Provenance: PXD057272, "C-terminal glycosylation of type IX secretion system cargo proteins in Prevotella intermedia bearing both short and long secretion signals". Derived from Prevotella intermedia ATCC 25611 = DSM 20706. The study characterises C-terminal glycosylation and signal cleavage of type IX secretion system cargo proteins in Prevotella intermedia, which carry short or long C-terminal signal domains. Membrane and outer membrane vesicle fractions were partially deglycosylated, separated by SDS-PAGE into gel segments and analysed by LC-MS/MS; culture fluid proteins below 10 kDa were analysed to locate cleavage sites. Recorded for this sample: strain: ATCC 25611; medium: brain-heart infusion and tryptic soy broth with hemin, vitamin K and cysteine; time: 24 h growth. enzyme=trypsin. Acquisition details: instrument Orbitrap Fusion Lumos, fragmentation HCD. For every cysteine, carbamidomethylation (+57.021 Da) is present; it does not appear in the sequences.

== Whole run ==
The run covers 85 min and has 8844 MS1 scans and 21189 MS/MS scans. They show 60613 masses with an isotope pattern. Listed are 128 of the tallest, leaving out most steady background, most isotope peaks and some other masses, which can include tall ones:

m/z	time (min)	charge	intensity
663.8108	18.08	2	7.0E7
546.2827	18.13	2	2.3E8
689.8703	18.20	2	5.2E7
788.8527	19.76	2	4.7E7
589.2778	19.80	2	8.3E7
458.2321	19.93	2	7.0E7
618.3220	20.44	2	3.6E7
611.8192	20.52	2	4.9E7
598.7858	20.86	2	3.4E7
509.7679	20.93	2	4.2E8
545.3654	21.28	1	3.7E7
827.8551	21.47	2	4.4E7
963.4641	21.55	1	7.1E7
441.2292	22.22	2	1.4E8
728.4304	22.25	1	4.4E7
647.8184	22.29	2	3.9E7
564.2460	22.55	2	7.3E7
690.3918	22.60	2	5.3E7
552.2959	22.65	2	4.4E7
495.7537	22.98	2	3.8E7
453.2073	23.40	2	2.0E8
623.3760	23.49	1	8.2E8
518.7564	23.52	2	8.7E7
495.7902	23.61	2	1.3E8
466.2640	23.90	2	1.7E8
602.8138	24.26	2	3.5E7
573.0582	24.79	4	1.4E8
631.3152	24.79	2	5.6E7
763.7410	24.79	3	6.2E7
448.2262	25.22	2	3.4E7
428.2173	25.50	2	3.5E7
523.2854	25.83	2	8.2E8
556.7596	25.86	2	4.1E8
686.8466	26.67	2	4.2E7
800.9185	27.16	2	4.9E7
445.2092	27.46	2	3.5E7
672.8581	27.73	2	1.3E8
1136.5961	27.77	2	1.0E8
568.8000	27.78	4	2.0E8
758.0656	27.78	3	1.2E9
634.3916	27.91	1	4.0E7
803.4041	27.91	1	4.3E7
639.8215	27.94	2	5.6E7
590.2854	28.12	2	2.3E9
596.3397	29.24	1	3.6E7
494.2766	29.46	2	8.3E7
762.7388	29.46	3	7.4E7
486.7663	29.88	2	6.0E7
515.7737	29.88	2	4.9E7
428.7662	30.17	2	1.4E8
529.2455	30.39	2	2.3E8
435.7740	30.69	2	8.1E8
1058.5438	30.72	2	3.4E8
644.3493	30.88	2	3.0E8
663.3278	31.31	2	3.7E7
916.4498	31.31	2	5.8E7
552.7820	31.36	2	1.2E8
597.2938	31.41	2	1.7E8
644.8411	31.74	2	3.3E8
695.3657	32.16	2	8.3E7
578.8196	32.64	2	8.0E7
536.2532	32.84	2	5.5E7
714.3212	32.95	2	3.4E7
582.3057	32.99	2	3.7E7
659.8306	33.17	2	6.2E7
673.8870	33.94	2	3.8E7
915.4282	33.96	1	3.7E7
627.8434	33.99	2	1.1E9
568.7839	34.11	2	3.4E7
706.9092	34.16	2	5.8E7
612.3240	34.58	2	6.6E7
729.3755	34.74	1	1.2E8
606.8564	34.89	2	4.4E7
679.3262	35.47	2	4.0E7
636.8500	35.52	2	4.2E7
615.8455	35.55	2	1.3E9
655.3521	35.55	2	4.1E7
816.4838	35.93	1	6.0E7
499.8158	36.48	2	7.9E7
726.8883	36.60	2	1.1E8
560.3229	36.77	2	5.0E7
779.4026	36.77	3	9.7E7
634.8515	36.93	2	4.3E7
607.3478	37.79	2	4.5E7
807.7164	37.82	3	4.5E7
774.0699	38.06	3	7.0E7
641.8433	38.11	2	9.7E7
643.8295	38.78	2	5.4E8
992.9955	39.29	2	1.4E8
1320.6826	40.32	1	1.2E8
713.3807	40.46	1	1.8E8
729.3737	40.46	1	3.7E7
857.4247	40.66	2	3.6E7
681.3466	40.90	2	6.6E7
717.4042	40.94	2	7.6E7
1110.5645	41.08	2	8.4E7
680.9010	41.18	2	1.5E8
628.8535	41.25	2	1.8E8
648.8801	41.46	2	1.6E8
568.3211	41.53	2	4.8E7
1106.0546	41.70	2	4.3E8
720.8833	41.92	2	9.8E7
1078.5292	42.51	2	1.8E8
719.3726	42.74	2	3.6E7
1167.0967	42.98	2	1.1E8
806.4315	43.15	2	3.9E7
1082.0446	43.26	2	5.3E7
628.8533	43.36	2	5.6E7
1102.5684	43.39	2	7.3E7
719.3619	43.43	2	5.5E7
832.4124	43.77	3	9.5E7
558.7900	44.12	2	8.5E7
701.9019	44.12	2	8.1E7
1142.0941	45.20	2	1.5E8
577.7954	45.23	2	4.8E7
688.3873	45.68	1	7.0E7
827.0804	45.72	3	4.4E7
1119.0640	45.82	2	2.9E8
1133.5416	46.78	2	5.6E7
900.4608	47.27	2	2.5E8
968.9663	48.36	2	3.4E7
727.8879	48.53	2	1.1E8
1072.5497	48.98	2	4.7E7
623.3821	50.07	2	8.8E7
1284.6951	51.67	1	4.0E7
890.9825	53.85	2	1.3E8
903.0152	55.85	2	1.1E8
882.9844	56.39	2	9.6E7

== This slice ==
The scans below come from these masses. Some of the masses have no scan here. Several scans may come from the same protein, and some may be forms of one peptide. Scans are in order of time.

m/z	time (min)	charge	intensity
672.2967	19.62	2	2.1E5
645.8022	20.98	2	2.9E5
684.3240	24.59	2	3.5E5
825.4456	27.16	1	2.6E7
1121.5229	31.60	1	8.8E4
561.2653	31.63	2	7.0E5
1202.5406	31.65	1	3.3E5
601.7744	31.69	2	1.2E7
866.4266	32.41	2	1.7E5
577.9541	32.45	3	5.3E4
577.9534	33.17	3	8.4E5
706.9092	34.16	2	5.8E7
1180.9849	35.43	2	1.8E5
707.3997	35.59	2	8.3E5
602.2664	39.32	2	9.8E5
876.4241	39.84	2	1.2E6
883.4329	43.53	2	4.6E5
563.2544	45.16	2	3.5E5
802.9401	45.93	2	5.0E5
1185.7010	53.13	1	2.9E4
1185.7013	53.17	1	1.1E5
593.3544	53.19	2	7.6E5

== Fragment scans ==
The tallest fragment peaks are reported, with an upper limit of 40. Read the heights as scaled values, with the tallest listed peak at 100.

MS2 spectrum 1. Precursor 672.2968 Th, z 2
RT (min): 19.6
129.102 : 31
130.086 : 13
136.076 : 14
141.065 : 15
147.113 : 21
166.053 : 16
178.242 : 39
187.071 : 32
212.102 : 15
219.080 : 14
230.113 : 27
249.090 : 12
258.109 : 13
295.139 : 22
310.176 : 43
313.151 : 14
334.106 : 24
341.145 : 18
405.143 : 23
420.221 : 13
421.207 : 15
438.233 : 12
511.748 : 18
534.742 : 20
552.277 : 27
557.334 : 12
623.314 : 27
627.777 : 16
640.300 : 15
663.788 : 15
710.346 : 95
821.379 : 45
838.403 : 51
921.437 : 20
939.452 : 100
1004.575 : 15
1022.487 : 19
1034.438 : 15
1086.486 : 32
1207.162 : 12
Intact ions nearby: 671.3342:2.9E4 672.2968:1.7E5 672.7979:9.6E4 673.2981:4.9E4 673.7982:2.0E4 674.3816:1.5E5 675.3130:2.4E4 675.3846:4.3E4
Potential peptides:
- AN[Deamidated]AM[Oxidation]TQSANQYK [firm, 98%]
Protein: Outer membrane protein beta-barrel domain-containing protein (CUB97_03760, A0A2M8M8D1)
Assigned peaks:
129.102 : 31 y1-H2O
130.086 : 13 y1-NH3
136.076 : 14 immonium Y
141.065 : 15 none
147.113 : 21 y1
166.053 : 16 none
178.242 : 39 none
187.071 : 32 b2
212.102 : 15 none
219.080 : 14 int AM[Oxidation]
230.113 : 27 a3
249.090 : 12 int M[Oxidation]T
258.109 : 13 b3
295.139 : 22 none
310.176 : 43 y2
313.151 : 14 none
334.106 : 24 int N[Deamidated]AM[Oxidation]
341.145 : 18 b4-CH4SO
405.143 : 23 b4
420.221 : 13 y3-H2O
421.207 : 15 y3-NH3
438.233 : 12 y3
511.748 : 18 none
534.742 : 20 y9-H2O²⁺
552.277 : 27 y4
557.334 : 12 none
623.314 : 27 y5
627.777 : 16 y11-H2O²⁺
640.300 : 15 prec-CH4SO²⁺
663.788 : 15 prec-NH3²⁺
710.346 : 95 y6
821.379 : 45 y7-NH3
838.403 : 51 y7
921.437 : 20 y8-H2O
939.452 : 100 y8
1004.575 : 15 none
1022.487 : 19 y9-CH4SO
1034.438 : 15 none
1086.486 : 32 y9
1207.162 : 12 none

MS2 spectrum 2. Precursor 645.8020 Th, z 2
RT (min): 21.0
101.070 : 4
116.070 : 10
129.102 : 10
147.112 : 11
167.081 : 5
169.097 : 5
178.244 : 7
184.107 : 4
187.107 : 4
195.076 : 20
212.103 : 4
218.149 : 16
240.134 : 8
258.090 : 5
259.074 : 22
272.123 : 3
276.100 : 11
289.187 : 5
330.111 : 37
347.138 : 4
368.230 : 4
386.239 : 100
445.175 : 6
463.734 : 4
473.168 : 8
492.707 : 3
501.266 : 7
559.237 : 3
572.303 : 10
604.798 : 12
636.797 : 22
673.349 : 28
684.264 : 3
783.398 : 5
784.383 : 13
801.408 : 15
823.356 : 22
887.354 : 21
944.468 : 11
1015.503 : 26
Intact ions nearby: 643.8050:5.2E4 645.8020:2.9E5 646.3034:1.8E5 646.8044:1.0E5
Potential peptides:
- QM[Oxidation]AE[Methyl]QTADPAAK [good, 90%]
Protein: Outer membrane protein beta-barrel domain-containing protein (CUB97_03760, A0A2M8M8D1)
Assigned peaks:
101.070 : 4 a1
116.070 : 10 none
129.102 : 10 y1-H2O
147.112 : 11 y1
167.081 : 5 none
169.097 : 5 int PA
178.244 : 7 none
184.107 : 4 none
187.107 : 4 none
195.076 : 20 none
212.103 : 4 b2-CH4SO
218.149 : 16 y2
240.134 : 8 int PAA
258.090 : 5 b2-H2O
259.074 : 22 b2-NH3
272.123 : 3 int E[Methyl]Q
276.100 : 11 b2
289.187 : 5 y3
330.111 : 37 b3-NH3
347.138 : 4 b3
368.230 : 4 y4-H2O
386.239 : 100 y4
445.175 : 6 none
463.734 : 4 y9-H2O²⁺
473.168 : 8 b4-NH3
492.707 : 3 none
501.266 : 7 y5
559.237 : 3 none
572.303 : 10 y6
604.798 : 12 none
636.797 : 22 prec-H2O²⁺
673.349 : 28 y7
684.264 : 3 none
783.398 : 5 y8-H2O
784.383 : 13 y8-NH3
801.408 : 15 y8
823.356 : 22 none
887.354 : 21 b8-H2O
944.468 : 11 y9
1015.503 : 26 y10

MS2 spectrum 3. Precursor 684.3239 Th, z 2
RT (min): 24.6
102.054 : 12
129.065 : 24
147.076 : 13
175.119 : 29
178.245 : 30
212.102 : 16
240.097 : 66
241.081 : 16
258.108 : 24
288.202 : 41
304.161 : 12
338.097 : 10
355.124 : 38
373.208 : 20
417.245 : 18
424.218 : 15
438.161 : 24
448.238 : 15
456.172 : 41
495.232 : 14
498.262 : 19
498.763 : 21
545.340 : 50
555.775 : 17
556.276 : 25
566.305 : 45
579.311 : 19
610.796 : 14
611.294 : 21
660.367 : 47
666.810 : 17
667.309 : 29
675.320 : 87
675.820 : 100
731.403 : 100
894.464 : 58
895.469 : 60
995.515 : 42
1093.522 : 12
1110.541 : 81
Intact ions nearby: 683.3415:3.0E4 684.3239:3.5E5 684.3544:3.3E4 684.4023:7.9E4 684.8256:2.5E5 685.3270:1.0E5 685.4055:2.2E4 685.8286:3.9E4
Potential peptides:
- EQDTYADKLER [firm, 99%]
Protein: DUF4827 domain-containing protein (CUB97_09870, A0A2M8M398)
Assigned peaks:
102.054 : 12 a1
129.065 : 24 none
147.076 : 13 none
175.119 : 29 y1
178.245 : 30 none
212.102 : 16 none
240.097 : 66 b2-H2O
241.081 : 16 b2-NH3
258.108 : 24 b2
288.202 : 41 none
304.161 : 12 y2
338.097 : 10 none
355.124 : 38 b3-H2O
373.208 : 20 none
417.245 : 18 y3
424.218 : 15 none
438.161 : 24 none
448.238 : 15 none
456.172 : 41 b4-H2O
495.232 : 14 none
498.262 : 19 y8²⁺
498.763 : 21 y8²⁺ M+1
545.340 : 50 y4
555.775 : 17 y9²⁺
556.276 : 25 none
566.305 : 45 none
579.311 : 19 none
610.796 : 14 y10-H2O²⁺
611.294 : 21 y10-NH3²⁺
660.367 : 47 y5
666.810 : 17 none
667.309 : 29 none
675.320 : 87 prec-H2O²⁺
675.820 : 100 prec-H2O²⁺ M+1
731.403 : 100 y6
894.464 : 58 y7
895.469 : 60 y7 M+1
995.515 : 42 y8
1093.522 : 12 y9-NH3
1110.541 : 81 y9

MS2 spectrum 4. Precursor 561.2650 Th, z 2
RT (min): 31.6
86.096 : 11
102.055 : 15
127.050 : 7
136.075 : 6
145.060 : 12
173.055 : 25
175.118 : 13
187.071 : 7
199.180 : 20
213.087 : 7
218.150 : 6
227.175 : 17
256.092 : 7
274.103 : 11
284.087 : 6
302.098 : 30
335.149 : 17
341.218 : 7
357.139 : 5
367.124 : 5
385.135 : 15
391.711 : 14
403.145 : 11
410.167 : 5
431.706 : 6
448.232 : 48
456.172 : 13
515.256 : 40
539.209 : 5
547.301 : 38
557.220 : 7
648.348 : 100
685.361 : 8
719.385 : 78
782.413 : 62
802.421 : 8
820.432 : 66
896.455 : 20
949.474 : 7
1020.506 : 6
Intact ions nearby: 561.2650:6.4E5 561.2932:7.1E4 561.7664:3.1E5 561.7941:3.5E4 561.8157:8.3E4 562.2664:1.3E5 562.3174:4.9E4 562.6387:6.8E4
Potential peptides:
- DGETATVLCR [firm, 99%]
Protein: DUF4827 domain-containing protein (CUB97_09870, A0A2M8M398)
Assigned peaks:
86.096 : 11 immonium L/I
102.055 : 15 immonium E
127.050 : 7 none
136.075 : 6 none
145.060 : 12 a2
173.055 : 25 b2
175.118 : 13 y1
187.071 : 7 int GE
199.180 : 20 none
213.087 : 7 none
218.150 : 6 none
227.175 : 17 none
256.092 : 7 none
274.103 : 11 a3
284.087 : 6 b3-H2O
302.098 : 30 b3
335.149 : 17 y2
341.218 : 7 none
357.139 : 5 none
367.124 : 5 none
385.135 : 15 b4-H2O
391.711 : 14 none
403.145 : 11 b4
410.167 : 5 none
431.706 : 6 none
448.232 : 48 y3
456.172 : 13 b5-H2O
515.256 : 40 none
539.209 : 5 none
547.301 : 38 y4
557.220 : 7 b6-H2O
648.348 : 100 y5
685.361 : 8 none
719.385 : 78 y6
782.413 : 62 none
802.421 : 8 y7-H2O
820.432 : 66 y7
896.455 : 20 none
949.474 : 7 y8
1020.506 : 6 none
Probable second peptide in the scan: ILNPGIPENR (2+, m/z 561.82): b2 227.175; b3 341.218; y4 515.256; y6 685.361; y7 782.413; y8 896.455

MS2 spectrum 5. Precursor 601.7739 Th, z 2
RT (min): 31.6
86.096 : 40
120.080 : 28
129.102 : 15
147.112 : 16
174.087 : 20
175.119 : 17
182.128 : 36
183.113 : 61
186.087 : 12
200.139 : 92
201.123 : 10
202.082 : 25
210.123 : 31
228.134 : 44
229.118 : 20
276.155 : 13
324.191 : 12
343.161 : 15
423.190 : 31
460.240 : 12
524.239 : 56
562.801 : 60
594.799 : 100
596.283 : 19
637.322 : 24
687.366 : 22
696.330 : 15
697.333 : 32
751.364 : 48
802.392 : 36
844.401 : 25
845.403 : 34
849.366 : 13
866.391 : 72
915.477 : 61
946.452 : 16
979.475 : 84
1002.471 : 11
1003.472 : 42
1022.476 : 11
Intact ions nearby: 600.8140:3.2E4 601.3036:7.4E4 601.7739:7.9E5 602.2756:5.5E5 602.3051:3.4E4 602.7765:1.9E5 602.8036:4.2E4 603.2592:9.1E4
Potential peptides:
- NSGTFTASFDR [good, 90%]
Protein: DUF4827 domain-containing protein (CUB97_09870, A0A2M8M398)
Assigned peaks:
86.096 : 40 none
120.080 : 28 immonium F
129.102 : 15 none
147.112 : 16 none
174.087 : 20 a2
175.119 : 17 y1
182.128 : 36 none
183.113 : 61 none
186.087 : 12 none
200.139 : 92 none
201.123 : 10 none
202.082 : 25 b2
210.123 : 31 none
228.134 : 44 none
229.118 : 20 none
276.155 : 13 none
324.191 : 12 none
343.161 : 15 none
423.190 : 31 none
460.240 : 12 none
524.239 : 56 y4
562.801 : 60 none
594.799 : 100 none
596.283 : 19 none
637.322 : 24 none
687.366 : 22 none
696.330 : 15 y6
697.333 : 32 none
751.364 : 48 none
802.392 : 36 none
844.401 : 25 none
845.403 : 34 none
849.366 : 13 none
866.391 : 72 none
915.477 : 61 none
946.452 : 16 none
979.475 : 84 none
1002.471 : 11 none
1003.472 : 42 none
1022.476 : 11 none

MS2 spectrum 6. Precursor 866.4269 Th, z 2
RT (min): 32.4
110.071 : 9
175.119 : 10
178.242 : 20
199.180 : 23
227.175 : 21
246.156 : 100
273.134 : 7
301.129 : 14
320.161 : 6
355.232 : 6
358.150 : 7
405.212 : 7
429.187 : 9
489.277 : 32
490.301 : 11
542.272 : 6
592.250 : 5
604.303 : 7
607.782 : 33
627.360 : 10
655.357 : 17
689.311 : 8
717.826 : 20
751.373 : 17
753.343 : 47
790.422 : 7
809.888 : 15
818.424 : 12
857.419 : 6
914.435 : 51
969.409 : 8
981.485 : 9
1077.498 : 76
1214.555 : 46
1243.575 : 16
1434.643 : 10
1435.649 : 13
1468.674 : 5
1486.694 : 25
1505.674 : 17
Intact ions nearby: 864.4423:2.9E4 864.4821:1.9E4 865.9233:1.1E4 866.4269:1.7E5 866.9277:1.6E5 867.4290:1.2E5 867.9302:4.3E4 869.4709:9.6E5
Potential peptides:
- LLAGYHYYFDKDAR [firm, 99%]
Protein: Outer membrane protein beta-barrel domain-containing protein (CUB97_03760, A0A2M8M8D1)
Assigned peaks:
110.071 : 9 immonium H
175.119 : 10 y1
178.242 : 20 none
199.180 : 23 a2
227.175 : 21 b2
246.156 : 100 y2
273.134 : 7 int YH-CO
301.129 : 14 int YH
320.161 : 6 none
355.232 : 6 b4
358.150 : 7 int GYH
405.212 : 7 int LAGY
429.187 : 9 int AGYH
489.277 : 32 y4
490.301 : 11 none
542.272 : 6 none
592.250 : 5 none
604.303 : 7 y5
607.782 : 33 y9²⁺
627.360 : 10 a6
655.357 : 17 b6
689.311 : 8 y10²⁺
717.826 : 20 y11²⁺
751.373 : 17 y6
753.343 : 47 y12²⁺
790.422 : 7 a7
809.888 : 15 y13²⁺
818.424 : 12 b7
857.419 : 6 prec-H2O²⁺
914.435 : 51 y7
969.409 : 8 none
981.485 : 9 b8
1077.498 : 76 y8
1214.555 : 46 y9
1243.575 : 16 b10
1434.643 : 10 y11
1435.649 : 13 y11 M+1
1468.674 : 5 b12-H2O
1486.694 : 25 b12
1505.674 : 17 y12

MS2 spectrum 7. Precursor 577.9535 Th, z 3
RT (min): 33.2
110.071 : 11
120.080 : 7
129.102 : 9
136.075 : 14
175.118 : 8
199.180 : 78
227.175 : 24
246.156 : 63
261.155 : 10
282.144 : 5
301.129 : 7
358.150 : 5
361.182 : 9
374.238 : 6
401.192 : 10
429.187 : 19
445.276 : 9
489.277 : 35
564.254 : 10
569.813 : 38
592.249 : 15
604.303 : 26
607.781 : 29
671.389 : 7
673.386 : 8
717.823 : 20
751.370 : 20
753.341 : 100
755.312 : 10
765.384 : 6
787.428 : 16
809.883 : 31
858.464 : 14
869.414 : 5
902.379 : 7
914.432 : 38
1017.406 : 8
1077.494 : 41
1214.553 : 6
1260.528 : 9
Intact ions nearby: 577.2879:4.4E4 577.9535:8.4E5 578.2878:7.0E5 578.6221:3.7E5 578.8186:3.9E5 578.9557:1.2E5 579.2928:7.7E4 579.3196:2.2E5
Same neutral mass as scan 6, in a different charge state. The peaks in common include that scan's y6, y7, y8, y9, y9²⁺, y11²⁺, y12²⁺ and y13²⁺.
Potential peptides:
- LLAGYHYYFDKDAR [firm, 99%]
Protein: Outer membrane protein beta-barrel domain-containing protein (CUB97_03760, A0A2M8M8D1)
Assigned peaks:
110.071 : 11 immonium H
120.080 : 7 immonium F
129.102 : 9 none
136.075 : 14 immonium Y
175.118 : 8 y1
199.180 : 78 a2
227.175 : 24 b2
246.156 : 63 y2
261.155 : 10 none
282.144 : 5 none
301.129 : 7 int YH
358.150 : 5 int GYH
361.182 : 9 y3
374.238 : 6 none
401.192 : 10 none
429.187 : 19 int AGYH
445.276 : 9 none
489.277 : 35 y4
564.254 : 10 none
569.813 : 38 none
592.249 : 15 none
604.303 : 26 y5
607.781 : 29 y9²⁺
671.389 : 7 none
673.386 : 8 none
717.823 : 20 y11²⁺
751.370 : 20 y6
753.341 : 100 y12²⁺
755.312 : 10 none
765.384 : 6 none
787.428 : 16 none
809.883 : 31 y13²⁺
858.464 : 14 none
869.414 : 5 none
902.379 : 7 none
914.432 : 38 y7
1017.406 : 8 none
1077.494 : 41 y8
1214.553 : 6 y9
1260.528 : 9 none
Probable second peptide in the scan: QGLANDIALNK (2+, m/z 578.82): y2 261.155; y3 374.238; y4 445.276; y6 673.386; y7 787.428; y8 858.464

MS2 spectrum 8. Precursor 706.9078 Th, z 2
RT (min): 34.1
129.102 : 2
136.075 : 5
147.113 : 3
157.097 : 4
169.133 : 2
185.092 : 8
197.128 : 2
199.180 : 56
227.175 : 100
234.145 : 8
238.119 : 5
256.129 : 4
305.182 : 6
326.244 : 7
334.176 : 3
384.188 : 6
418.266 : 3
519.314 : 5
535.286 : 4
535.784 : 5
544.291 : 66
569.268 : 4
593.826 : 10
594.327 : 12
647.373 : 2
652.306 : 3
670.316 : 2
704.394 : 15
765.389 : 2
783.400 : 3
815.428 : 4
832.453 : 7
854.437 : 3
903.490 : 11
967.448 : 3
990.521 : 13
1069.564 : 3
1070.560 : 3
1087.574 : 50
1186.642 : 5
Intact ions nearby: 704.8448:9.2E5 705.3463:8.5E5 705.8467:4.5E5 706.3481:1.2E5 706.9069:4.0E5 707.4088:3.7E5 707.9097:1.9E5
Potential peptides:
- LLVPSAQGQTLASK [tentative, 50%]
- LIVPSAQGQTLASK [tentative, 50%]
The sequence fits with Ile and with Leu.
Protein: DUF4827 domain-containing protein (CUB97_09870, A0A2M8M398)
Assigned peaks (top candidate):
129.102 : 2 y1-H2O
136.075 : 5 none
147.113 : 3 y1
157.097 : 4 int PS-CO
169.133 : 2 int VP-CO
185.092 : 8 int PS
197.128 : 2 int VP
199.180 : 56 a2
227.175 : 100 b2
234.145 : 8 y2
238.119 : 5 int PSA-H2O
256.129 : 4 int PSA
305.182 : 6 y3
326.244 : 7 b3
334.176 : 3 none
384.188 : 6 int PSAQ
418.266 : 3 y4
519.314 : 5 y5
535.286 : 4 y11-H2O²⁺
535.784 : 5 none
544.291 : 66 y11²⁺
569.268 : 4 int PSAQGQ
593.826 : 10 y12²⁺
594.327 : 12 y12²⁺ M+1
647.373 : 2 y6
652.306 : 3 none
670.316 : 2 none
704.394 : 15 y7
765.389 : 2 none
783.400 : 3 none
815.428 : 4 y8-NH3
832.453 : 7 y8
854.437 : 3 none
903.490 : 11 y9
967.448 : 3 none
990.521 : 13 y10
1069.564 : 3 y11-H2O
1070.560 : 3 y11-H2O M+1
1087.574 : 50 y11
1186.642 : 5 y12

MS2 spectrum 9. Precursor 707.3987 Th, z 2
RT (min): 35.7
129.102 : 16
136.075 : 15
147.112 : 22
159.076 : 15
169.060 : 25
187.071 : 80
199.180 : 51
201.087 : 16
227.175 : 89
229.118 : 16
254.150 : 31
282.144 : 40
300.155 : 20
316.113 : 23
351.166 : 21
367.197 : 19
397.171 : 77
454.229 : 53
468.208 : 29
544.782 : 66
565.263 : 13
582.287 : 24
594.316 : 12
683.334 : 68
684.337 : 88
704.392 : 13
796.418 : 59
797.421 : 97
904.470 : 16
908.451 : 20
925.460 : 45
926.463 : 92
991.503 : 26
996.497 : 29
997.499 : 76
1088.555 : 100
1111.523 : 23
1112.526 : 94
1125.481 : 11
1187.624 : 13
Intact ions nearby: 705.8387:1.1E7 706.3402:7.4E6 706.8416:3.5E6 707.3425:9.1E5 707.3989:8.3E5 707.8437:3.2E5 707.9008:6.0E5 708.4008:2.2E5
Potential peptides:
- LLVPSAQ[Deamidated]GQTLASK [tentative, 45%]
- LIVPSAQ[Deamidated]GQTLASK [tentative, 45%]
The sequence fits with Ile and with Leu.
Protein: DUF4827 domain-containing protein (CUB97_09870, A0A2M8M398)
Assigned peaks (top candidate):
129.102 : 16 y1-H2O
136.075 : 15 none
147.112 : 22 y1
159.076 : 15 none
169.060 : 25 none
187.071 : 80 none
199.180 : 51 a2
201.087 : 16 none
227.175 : 89 b2
229.118 : 16 none
254.150 : 31 none
282.144 : 40 none
300.155 : 20 none
316.113 : 23 none
351.166 : 21 none
367.197 : 19 none
397.171 : 77 none
454.229 : 53 none
468.208 : 29 none
544.782 : 66 y11²⁺
565.263 : 13 none
582.287 : 24 none
594.316 : 12 y12²⁺
683.334 : 68 none
684.337 : 88 none
704.392 : 13 y7
796.418 : 59 none
797.421 : 97 none
904.470 : 16 y9
908.451 : 20 none
925.460 : 45 none
926.463 : 92 none
991.503 : 26 y10
996.497 : 29 none
997.499 : 76 none
1088.555 : 100 y11
1111.523 : 23 none
1112.526 : 94 none
1125.481 : 11 none
1187.624 : 13 y12

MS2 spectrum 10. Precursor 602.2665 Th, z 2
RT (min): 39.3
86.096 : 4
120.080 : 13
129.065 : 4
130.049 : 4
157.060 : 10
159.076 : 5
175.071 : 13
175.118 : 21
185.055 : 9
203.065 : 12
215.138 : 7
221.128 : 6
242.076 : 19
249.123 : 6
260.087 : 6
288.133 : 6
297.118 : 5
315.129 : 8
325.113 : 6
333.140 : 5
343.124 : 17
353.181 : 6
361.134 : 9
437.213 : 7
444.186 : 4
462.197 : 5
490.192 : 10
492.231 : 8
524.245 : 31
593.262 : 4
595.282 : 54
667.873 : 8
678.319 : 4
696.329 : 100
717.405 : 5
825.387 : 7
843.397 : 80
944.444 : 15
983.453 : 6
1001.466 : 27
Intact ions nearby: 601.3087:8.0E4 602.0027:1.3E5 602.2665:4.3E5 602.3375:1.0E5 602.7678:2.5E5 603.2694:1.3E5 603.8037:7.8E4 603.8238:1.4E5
Against scan 5, this peptide measures about 0.99 Da heavier. Recurring here: scan 5's y1, y4 and y6. Moved by the same mass: scan 5's b2 to 203.065.
Potential peptides:
- N[Deamidated]SGTFTASFDR [firm, 99%]
Protein: DUF4827 domain-containing protein (CUB97_09870, A0A2M8M398)
Assigned peaks:
86.096 : 4 none
120.080 : 13 immonium F
129.065 : 4 none
130.049 : 4 none
157.060 : 10 none
159.076 : 5 int GT
175.071 : 13 a2
175.118 : 21 y1
185.055 : 9 b2-H2O
203.065 : 12 b2
215.138 : 7 none
221.128 : 6 int TF-CO
242.076 : 19 b3-H2O
249.123 : 6 int TF
260.087 : 6 b3
288.133 : 6 none
297.118 : 5 none
315.129 : 8 none
325.113 : 6 none
333.140 : 5 a4
343.124 : 17 b4-H2O
353.181 : 6 none
361.134 : 9 b4
437.213 : 7 y3
444.186 : 4 none
462.197 : 5 none
490.192 : 10 b5-H2O
492.231 : 8 y9-H2O²⁺
524.245 : 31 y4
593.262 : 4 prec-H2O²⁺
595.282 : 54 y5
667.873 : 8 none
678.319 : 4 y6-H2O
696.329 : 100 y6
717.405 : 5 none
825.387 : 7 y7-H2O
843.397 : 80 y7
944.444 : 15 y8
983.453 : 6 y9-H2O
1001.466 : 27 y9

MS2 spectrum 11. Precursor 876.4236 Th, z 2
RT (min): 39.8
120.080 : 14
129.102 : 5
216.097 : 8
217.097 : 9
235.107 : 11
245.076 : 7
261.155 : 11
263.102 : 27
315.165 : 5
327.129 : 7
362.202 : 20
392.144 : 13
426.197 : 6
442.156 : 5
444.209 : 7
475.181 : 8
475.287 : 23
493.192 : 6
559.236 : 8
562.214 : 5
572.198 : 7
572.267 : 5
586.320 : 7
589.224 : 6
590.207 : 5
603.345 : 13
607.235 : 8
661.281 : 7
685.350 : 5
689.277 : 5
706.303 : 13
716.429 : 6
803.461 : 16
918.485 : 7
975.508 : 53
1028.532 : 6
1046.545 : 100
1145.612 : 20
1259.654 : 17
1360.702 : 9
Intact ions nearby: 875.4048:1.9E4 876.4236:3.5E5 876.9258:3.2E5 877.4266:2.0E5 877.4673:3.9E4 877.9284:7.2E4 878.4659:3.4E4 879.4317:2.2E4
Potential peptides:
- FDETNVAGDSLQLTNK [firm, 99%]
Protein: DUF4827 domain-containing protein (CUB97_09870, A0A2M8M398)
Assigned peaks:
120.080 : 14 immonium F
129.102 : 5 y1-H2O
216.097 : 8 int TN
217.097 : 9 none
235.107 : 11 a2
245.076 : 7 int DE
261.155 : 11 y2
263.102 : 27 b2
315.165 : 5 int TNV
327.129 : 7 none
362.202 : 20 y3
392.144 : 13 b3
426.197 : 6 none
442.156 : 5 none
444.209 : 7 int ETNV
475.181 : 8 b4-H2O
475.287 : 23 y4
493.192 : 6 b4
559.236 : 8 none
562.214 : 5 none
572.198 : 7 none
572.267 : 5 none
586.320 : 7 y5-NH3
589.224 : 6 b5-H2O
590.207 : 5 b5-NH3
603.345 : 13 y5
607.235 : 8 b5
661.281 : 7 none
685.350 : 5 none
689.277 : 5 b6-NH3
706.303 : 13 b6
716.429 : 6 y6
803.461 : 16 y7
918.485 : 7 y8
975.508 : 53 y9
1028.532 : 6 y10-H2O
1046.545 : 100 y10
1145.612 : 20 y11
1259.654 : 17 y12
1360.702 : 9 y13

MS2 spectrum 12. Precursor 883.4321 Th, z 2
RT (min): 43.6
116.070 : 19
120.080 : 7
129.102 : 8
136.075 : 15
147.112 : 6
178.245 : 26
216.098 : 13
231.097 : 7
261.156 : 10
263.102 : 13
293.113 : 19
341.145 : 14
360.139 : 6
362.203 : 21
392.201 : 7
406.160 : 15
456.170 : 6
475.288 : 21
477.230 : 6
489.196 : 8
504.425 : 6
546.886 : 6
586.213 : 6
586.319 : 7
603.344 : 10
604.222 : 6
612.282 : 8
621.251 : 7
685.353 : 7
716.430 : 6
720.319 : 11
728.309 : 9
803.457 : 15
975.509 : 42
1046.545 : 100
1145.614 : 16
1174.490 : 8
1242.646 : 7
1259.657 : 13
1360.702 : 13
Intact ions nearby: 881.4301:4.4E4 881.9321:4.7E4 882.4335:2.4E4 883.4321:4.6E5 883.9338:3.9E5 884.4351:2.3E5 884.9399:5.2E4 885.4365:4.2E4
Against scan 11, this peptide measures about 14.02 Da heavier. The peaks in common include that scan's y5, y6, y7, y9, y10, y11, y12 and y13. Moved by the same mass: scan 11's b3 to 406.160, b5 to 621.251, b6 to 720.319.
Potential peptides:
- FDE[Methyl]TNVAGDSLQLTNK [good, 90%]
Protein: DUF4827 domain-containing protein (CUB97_09870, A0A2M8M398)
Assigned peaks:
116.070 : 19 none
120.080 : 7 immonium F
129.102 : 8 y1-H2O
136.075 : 15 none
147.112 : 6 y1
178.245 : 26 none
216.098 : 13 int TN
231.097 : 7 none
261.156 : 10 y2
263.102 : 13 b2
293.113 : 19 none
341.145 : 14 none
360.139 : 6 int DE[Methyl]T
362.203 : 21 y3
392.201 : 7 none
406.160 : 15 b3
456.170 : 6 none
475.288 : 21 y4
477.230 : 6 none
489.196 : 8 b4-H2O
504.425 : 6 none
546.886 : 6 none
586.213 : 6 none
586.319 : 7 y5-NH3
603.344 : 10 y5
604.222 : 6 b5-NH3
612.282 : 8 none
621.251 : 7 b5
685.353 : 7 none
716.430 : 6 y6
720.319 : 11 b6
728.309 : 9 none
803.457 : 15 y7
975.509 : 42 y9
1046.545 : 100 y10
1145.614 : 16 y11
1174.490 : 8 none
1242.646 : 7 none
1259.657 : 13 y12
1360.702 : 13 y13

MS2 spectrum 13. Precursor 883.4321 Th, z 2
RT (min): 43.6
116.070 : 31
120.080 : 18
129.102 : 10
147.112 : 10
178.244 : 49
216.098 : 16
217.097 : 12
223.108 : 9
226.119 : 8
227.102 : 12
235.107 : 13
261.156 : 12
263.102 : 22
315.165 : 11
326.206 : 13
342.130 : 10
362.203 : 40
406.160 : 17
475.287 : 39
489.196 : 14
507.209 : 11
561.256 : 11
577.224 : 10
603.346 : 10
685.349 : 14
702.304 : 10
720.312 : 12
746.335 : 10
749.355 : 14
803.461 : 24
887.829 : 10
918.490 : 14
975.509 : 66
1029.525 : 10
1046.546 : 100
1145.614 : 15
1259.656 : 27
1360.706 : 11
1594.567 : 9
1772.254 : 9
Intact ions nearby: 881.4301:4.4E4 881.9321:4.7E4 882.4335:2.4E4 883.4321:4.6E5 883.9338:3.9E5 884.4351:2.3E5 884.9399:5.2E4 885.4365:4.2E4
Same precursor as scan 12 and at about the same time. Recurring here: scan 12's y4, y5, y7, y9, y10, y11, y12 and y13.
Potential peptides:
- FDE[Methyl]TNVAGDSLQLTNK [good, 90%]
Protein: DUF4827 domain-containing protein (CUB97_09870, A0A2M8M398)
Assigned peaks:
116.070 : 31 none
120.080 : 18 immonium F
129.102 : 10 y1-H2O
147.112 : 10 y1
178.244 : 49 none
216.098 : 16 int TN
217.097 : 12 none
223.108 : 9 none
226.119 : 8 none
227.102 : 12 none
235.107 : 13 a2
261.156 : 12 y2
263.102 : 22 b2
315.165 : 11 int TNV
326.206 : 13 none
342.130 : 10 none
362.203 : 40 y3
406.160 : 17 b3
475.287 : 39 y4
489.196 : 14 b4-H2O
507.209 : 11 b4
561.256 : 11 none
577.224 : 10 none
603.346 : 10 y5
685.349 : 14 none
702.304 : 10 b6-H2O
720.312 : 12 b6
746.335 : 10 none
749.355 : 14 none
803.461 : 24 y7
887.829 : 10 none
918.490 : 14 y8
975.509 : 66 y9
1029.525 : 10 y10-NH3
1046.546 : 100 y10
1145.614 : 15 y11
1259.656 : 27 y12
1360.706 : 11 y13
1594.567 : 9 none
1772.254 : 9 none

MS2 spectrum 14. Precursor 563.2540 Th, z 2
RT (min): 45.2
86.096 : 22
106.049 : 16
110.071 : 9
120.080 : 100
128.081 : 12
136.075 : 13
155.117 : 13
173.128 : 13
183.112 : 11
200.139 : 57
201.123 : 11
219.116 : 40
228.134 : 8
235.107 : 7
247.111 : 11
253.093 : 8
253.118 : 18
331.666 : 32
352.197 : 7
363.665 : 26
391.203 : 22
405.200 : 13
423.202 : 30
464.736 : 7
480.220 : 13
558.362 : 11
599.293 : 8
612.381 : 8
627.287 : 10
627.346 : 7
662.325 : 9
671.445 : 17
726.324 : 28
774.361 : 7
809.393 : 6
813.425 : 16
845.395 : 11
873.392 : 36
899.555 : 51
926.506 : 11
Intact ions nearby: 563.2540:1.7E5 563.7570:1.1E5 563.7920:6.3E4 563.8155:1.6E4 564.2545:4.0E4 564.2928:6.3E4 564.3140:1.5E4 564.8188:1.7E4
Potential peptides:
- M[Oxidation]VNLHDFFS [firm, 98%]
Protein: Outer membrane protein beta-barrel domain-containing protein (CUB97_03760, A0A2M8M8D1)
Assigned peaks:
86.096 : 22 immonium L/I
106.049 : 16 y1
110.071 : 9 immonium H
120.080 : 100 immonium F
128.081 : 12 none
136.075 : 13 none
155.117 : 13 none
173.128 : 13 none
183.112 : 11 b2-CH4SO
200.139 : 57 int NL-CO
201.123 : 11 none
219.116 : 40 a2
228.134 : 8 int NL
235.107 : 7 y2-H2O
247.111 : 11 b2
253.093 : 8 int HD
253.118 : 18 y2
331.666 : 32 none
352.197 : 7 none
363.665 : 26 b6²⁺
391.203 : 22 none
405.200 : 13 none
423.202 : 30 none
464.736 : 7 none
480.220 : 13 int NLHD
558.362 : 11 none
599.293 : 8 none
612.381 : 8 none
627.287 : 10 none
627.346 : 7 none
662.325 : 9 b6-CH4SO
671.445 : 17 none
726.324 : 28 b6
774.361 : 7 none
809.393 : 6 b7-CH4SO
813.425 : 16 none
845.395 : 11 a7
873.392 : 36 b7
899.555 : 51 none
926.506 : 11 none

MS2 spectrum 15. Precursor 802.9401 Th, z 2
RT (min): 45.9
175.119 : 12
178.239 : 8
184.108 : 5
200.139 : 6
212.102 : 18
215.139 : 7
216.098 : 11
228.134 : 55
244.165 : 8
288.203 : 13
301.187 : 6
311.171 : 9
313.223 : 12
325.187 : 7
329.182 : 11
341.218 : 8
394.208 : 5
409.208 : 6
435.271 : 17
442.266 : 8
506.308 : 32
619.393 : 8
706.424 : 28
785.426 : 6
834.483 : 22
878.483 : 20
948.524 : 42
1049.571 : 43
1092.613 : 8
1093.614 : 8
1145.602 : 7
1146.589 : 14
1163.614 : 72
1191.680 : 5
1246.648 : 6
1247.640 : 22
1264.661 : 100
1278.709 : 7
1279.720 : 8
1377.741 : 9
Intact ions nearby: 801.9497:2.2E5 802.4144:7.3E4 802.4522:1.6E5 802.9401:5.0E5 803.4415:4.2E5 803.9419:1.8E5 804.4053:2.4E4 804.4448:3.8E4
Potential peptides:
- GGLLTNTNQSIAFLR [firm, 99%]
Protein: Outer membrane protein beta-barrel domain-containing protein (CUB97_03760, A0A2M8M8D1)
Assigned peaks:
175.119 : 12 y1
178.239 : 8 none
184.108 : 5 none
200.139 : 6 a3
212.102 : 18 none
215.139 : 7 int LT
216.098 : 11 int TN
228.134 : 55 b3
244.165 : 8 none
288.203 : 13 y2
301.187 : 6 none
311.171 : 9 int LTN-H2O
313.223 : 12 a4
325.187 : 7 none
329.182 : 11 int LTN
341.218 : 8 b4
394.208 : 5 none
409.208 : 6 none
435.271 : 17 y3
442.266 : 8 b5
506.308 : 32 y4
619.393 : 8 y5
706.424 : 28 y6
785.426 : 6 none
834.483 : 22 y7
878.483 : 20 none
948.524 : 42 y8
1049.571 : 43 y9
1092.613 : 8 none
1093.614 : 8 none
1145.602 : 7 y10-H2O
1146.589 : 14 y10-NH3
1163.614 : 72 y10
1191.680 : 5 none
1246.648 : 6 y11-H2O
1247.640 : 22 y11-NH3
1264.661 : 100 y11
1278.709 : 7 none
1279.720 : 8 none
1377.741 : 9 y12

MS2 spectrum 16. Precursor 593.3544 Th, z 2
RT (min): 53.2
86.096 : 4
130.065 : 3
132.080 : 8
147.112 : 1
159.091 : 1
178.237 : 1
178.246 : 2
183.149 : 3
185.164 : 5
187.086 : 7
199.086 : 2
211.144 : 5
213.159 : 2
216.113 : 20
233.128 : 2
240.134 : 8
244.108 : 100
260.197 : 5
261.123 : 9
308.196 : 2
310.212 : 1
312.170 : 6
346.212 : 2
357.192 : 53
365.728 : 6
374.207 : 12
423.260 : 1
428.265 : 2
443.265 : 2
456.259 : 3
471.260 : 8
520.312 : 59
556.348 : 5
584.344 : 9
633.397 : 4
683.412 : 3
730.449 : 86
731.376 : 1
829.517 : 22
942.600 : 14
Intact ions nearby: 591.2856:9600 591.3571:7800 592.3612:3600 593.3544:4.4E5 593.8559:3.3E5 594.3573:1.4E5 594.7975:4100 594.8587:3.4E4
Potential peptides:
- GWLVPLPYIK [firm, 99%]
Protein: DUF4827 domain-containing protein (CUB97_09870, A0A2M8M398)
Assigned peaks:
86.096 : 4 immonium L/I
130.065 : 3 none
132.080 : 8 none
147.112 : 1 y1
159.091 : 1 immonium W
178.237 : 1 none
178.246 : 2 none
183.149 : 3 int PL-CO
185.164 : 5 int LV-CO
187.086 : 7 none
199.086 : 2 none
211.144 : 5 int PL
213.159 : 2 int LV
216.113 : 20 a2
233.128 : 2 int PY-CO
240.134 : 8 none
244.108 : 100 b2
260.197 : 5 y2
261.123 : 9 int PY
308.196 : 2 int PLP
310.212 : 1 int LVP
312.170 : 6 none
346.212 : 2 none
357.192 : 53 b3
365.728 : 6 y6²⁺
374.207 : 12 int LPY
423.260 : 1 y3
428.265 : 2 a4
443.265 : 2 none
456.259 : 3 b4
471.260 : 8 int PLPY
520.312 : 59 y4
556.348 : 5 none
584.344 : 9 prec-H2O²⁺
633.397 : 4 y5
683.412 : 3 none
730.449 : 86 y6
731.376 : 1 none
829.517 : 22 y7
942.600 : 14 y8

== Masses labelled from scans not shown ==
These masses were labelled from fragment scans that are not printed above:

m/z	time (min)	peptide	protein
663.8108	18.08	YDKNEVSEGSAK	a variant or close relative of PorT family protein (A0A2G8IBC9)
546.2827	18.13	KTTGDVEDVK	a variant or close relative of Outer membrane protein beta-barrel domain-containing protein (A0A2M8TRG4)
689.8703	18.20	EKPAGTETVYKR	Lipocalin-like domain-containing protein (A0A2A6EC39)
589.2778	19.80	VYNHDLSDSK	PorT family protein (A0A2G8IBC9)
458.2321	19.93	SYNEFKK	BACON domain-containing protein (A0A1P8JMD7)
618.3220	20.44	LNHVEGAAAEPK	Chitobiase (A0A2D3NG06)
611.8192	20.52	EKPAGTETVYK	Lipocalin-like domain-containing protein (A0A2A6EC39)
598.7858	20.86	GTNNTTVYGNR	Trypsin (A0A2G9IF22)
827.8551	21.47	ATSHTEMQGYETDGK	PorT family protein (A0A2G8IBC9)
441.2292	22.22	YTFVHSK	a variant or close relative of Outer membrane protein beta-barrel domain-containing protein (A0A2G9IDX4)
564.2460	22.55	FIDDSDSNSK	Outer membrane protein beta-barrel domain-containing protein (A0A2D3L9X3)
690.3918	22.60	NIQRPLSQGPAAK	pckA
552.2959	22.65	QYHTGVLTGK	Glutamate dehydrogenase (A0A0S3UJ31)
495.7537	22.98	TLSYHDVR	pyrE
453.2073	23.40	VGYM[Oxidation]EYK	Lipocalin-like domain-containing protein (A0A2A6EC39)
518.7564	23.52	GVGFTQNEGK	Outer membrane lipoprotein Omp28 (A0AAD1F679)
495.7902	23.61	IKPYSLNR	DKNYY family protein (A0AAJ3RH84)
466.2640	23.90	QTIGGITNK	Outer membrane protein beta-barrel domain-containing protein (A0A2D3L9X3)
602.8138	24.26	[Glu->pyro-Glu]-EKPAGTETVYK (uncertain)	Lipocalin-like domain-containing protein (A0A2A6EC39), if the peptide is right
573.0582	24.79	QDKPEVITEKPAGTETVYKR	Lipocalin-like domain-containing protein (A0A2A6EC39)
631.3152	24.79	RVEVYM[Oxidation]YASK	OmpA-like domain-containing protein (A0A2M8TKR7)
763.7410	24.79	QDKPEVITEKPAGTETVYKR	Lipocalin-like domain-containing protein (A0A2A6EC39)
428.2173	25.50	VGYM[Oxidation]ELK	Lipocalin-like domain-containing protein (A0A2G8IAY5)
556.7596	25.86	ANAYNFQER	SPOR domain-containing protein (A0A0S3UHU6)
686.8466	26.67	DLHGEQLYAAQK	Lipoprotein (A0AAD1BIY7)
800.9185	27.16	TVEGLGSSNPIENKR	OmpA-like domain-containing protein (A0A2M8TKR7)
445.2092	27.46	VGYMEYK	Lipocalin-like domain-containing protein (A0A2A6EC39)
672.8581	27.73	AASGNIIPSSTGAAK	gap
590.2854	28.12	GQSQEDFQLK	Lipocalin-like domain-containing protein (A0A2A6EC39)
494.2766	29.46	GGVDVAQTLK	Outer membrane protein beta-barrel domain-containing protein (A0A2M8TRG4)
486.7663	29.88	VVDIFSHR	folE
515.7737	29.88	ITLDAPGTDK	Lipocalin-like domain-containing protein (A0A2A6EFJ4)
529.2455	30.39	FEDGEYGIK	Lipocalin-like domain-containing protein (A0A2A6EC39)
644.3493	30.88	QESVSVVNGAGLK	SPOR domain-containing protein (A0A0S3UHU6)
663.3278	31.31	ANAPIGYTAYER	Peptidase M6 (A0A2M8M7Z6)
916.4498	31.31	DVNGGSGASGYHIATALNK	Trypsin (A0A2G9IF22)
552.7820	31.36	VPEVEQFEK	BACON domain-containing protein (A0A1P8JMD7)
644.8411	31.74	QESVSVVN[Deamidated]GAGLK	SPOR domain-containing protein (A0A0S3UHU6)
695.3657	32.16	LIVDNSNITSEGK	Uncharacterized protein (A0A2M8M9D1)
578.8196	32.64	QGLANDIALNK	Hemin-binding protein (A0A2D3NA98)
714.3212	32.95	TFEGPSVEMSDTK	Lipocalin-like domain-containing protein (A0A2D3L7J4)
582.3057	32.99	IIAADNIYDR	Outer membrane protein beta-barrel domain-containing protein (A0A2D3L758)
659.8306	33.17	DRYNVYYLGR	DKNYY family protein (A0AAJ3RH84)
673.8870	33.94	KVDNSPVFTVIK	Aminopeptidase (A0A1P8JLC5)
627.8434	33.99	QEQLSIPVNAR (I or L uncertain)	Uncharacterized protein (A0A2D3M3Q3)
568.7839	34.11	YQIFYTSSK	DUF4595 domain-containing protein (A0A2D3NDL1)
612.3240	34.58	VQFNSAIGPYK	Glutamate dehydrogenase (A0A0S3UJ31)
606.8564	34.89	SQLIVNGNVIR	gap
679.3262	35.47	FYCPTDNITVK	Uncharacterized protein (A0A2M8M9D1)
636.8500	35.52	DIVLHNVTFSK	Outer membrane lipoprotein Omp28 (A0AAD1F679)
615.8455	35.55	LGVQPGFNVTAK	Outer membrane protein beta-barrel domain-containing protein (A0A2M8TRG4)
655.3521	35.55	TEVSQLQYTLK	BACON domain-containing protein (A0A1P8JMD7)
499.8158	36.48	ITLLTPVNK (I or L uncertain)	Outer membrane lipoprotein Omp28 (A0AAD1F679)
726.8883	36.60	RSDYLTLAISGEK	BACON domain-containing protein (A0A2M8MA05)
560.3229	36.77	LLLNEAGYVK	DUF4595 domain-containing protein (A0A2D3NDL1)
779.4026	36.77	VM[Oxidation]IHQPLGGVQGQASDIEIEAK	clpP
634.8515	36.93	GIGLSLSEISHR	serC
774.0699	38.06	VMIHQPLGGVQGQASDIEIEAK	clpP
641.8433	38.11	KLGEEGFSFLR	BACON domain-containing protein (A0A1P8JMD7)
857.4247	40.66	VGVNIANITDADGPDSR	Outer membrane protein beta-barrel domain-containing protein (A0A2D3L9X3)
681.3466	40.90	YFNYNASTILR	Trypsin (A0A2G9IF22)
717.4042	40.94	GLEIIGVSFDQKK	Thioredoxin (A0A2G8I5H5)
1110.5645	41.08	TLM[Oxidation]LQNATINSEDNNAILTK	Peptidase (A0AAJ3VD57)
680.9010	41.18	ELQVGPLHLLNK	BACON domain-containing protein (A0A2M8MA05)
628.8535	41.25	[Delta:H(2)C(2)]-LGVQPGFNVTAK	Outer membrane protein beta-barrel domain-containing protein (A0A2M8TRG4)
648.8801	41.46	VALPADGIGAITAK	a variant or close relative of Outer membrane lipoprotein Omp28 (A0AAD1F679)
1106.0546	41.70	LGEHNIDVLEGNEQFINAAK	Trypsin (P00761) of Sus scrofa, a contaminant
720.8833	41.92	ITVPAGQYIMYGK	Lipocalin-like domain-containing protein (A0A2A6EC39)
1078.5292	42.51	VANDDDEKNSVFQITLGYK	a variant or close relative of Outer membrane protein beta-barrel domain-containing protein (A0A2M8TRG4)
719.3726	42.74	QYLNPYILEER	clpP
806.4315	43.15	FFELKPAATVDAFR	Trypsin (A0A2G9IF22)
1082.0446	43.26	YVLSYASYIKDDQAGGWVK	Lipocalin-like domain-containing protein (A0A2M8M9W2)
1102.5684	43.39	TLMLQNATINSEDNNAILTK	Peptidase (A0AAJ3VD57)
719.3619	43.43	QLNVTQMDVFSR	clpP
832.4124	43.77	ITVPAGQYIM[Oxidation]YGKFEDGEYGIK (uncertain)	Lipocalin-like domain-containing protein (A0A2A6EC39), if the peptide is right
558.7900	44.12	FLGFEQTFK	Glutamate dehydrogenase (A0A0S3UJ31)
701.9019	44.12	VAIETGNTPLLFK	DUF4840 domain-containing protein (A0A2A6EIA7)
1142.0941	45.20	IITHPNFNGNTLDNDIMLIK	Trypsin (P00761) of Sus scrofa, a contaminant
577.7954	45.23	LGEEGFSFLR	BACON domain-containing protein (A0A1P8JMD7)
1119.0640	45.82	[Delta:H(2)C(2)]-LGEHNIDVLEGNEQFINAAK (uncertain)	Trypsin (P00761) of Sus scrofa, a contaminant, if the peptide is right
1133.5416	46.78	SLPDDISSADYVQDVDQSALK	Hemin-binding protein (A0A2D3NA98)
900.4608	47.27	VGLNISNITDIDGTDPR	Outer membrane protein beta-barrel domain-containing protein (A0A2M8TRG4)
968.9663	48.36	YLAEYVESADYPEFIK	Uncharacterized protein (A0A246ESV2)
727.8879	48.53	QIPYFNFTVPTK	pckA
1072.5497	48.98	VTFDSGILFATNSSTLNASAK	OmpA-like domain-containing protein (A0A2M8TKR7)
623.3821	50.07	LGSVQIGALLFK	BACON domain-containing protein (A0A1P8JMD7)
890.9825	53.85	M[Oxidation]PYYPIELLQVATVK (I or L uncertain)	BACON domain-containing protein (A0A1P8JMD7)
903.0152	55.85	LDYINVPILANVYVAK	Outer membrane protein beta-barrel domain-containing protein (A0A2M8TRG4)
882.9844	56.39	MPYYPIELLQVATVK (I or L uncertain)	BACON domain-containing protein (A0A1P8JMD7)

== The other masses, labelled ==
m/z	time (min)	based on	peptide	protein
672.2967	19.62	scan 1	AN[Deamidated]AM[Oxidation]TQSANQYK	Outer membrane protein beta-barrel domain-containing protein (A0A2M8M8D1)
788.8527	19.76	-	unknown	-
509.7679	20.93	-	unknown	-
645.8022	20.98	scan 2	QM[Oxidation]AE[Methyl]QTADPAAK	Outer membrane protein beta-barrel domain-containing protein (A0A2M8M8D1)
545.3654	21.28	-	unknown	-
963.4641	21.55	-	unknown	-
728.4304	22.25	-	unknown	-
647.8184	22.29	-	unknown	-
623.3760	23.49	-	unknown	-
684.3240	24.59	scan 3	EQDTYADKLER	DUF4827 domain-containing protein (A0A2M8M398)
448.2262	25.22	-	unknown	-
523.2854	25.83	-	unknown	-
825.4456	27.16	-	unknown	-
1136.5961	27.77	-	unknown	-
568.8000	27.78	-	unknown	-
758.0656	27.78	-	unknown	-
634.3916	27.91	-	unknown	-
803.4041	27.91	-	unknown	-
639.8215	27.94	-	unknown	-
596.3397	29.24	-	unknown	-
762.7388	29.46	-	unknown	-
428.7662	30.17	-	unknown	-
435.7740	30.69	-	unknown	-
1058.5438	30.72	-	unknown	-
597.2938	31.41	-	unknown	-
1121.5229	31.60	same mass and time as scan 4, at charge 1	DGETATVLCR	DUF4827 domain-containing protein (A0A2M8M398)
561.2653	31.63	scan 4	DGETATVLCR	DUF4827 domain-containing protein (A0A2M8M398)
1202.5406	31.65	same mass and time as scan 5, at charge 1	NSGTFTASFDR	DUF4827 domain-containing protein (A0A2M8M398)
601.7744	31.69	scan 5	NSGTFTASFDR	DUF4827 domain-containing protein (A0A2M8M398)
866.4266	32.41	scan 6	LLAGYHYYFDKDAR	Outer membrane protein beta-barrel domain-containing protein (A0A2M8M8D1)
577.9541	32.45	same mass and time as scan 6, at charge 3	LLAGYHYYFDKDAR	Outer membrane protein beta-barrel domain-containing protein (A0A2M8M8D1)
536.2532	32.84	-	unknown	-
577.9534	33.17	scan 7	LLAGYHYYFDKDAR	Outer membrane protein beta-barrel domain-containing protein (A0A2M8M8D1)
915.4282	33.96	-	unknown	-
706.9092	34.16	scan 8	LLVPSAQGQTLASK (I or L uncertain)	DUF4827 domain-containing protein (A0A2M8M398)
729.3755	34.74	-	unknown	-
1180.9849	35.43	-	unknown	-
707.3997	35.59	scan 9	LLVPSAQ[Deamidated]GQTLASK (I or L uncertain)	DUF4827 domain-containing protein (A0A2M8M398)
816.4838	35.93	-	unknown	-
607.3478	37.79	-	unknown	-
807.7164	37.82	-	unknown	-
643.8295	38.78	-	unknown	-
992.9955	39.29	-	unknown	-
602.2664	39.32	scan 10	N[Deamidated]SGTFTASFDR	DUF4827 domain-containing protein (A0A2M8M398)
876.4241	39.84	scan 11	FDETNVAGDSLQLTNK	DUF4827 domain-containing protein (A0A2M8M398)
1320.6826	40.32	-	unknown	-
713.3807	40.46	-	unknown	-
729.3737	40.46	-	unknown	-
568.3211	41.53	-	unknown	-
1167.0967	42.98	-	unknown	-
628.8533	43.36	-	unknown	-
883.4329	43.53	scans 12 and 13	FDE[Methyl]TNVAGDSLQLTNK	DUF4827 domain-containing protein (A0A2M8M398)
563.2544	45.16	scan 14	M[Oxidation]VNLHDFFS	Outer membrane protein beta-barrel domain-containing protein (A0A2M8M8D1)
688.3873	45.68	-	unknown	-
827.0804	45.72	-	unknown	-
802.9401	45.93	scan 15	GGLLTNTNQSIAFLR	Outer membrane protein beta-barrel domain-containing protein (A0A2M8M8D1)
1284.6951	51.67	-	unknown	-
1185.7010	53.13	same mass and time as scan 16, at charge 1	GWLVPLPYIK	DUF4827 domain-containing protein (A0A2M8M398)
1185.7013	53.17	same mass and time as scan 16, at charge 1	GWLVPLPYIK	DUF4827 domain-containing protein (A0A2M8M398)
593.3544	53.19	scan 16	GWLVPLPYIK	DUF4827 domain-containing protein (A0A2M8M398)

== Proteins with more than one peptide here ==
- Scans 1, 2, 6, 7, 14 and 15: 5 peptides of Outer membrane protein beta-barrel domain-containing protein (CUB97_03760, A0A2M8M8D1). These scans cover residues 22-36, 234-242, 245-268 and 373-386 of its 509 residues.
- Scans 3, 4, 5, 8, 9, 10, 11, 12, 13 and 16: 6 peptides of DUF4827 domain-containing protein (CUB97_09870, A0A2M8M398). These scans cover residues 22-32, 91-116, 132-142, 159-168 and 184-197 of its 212 residues.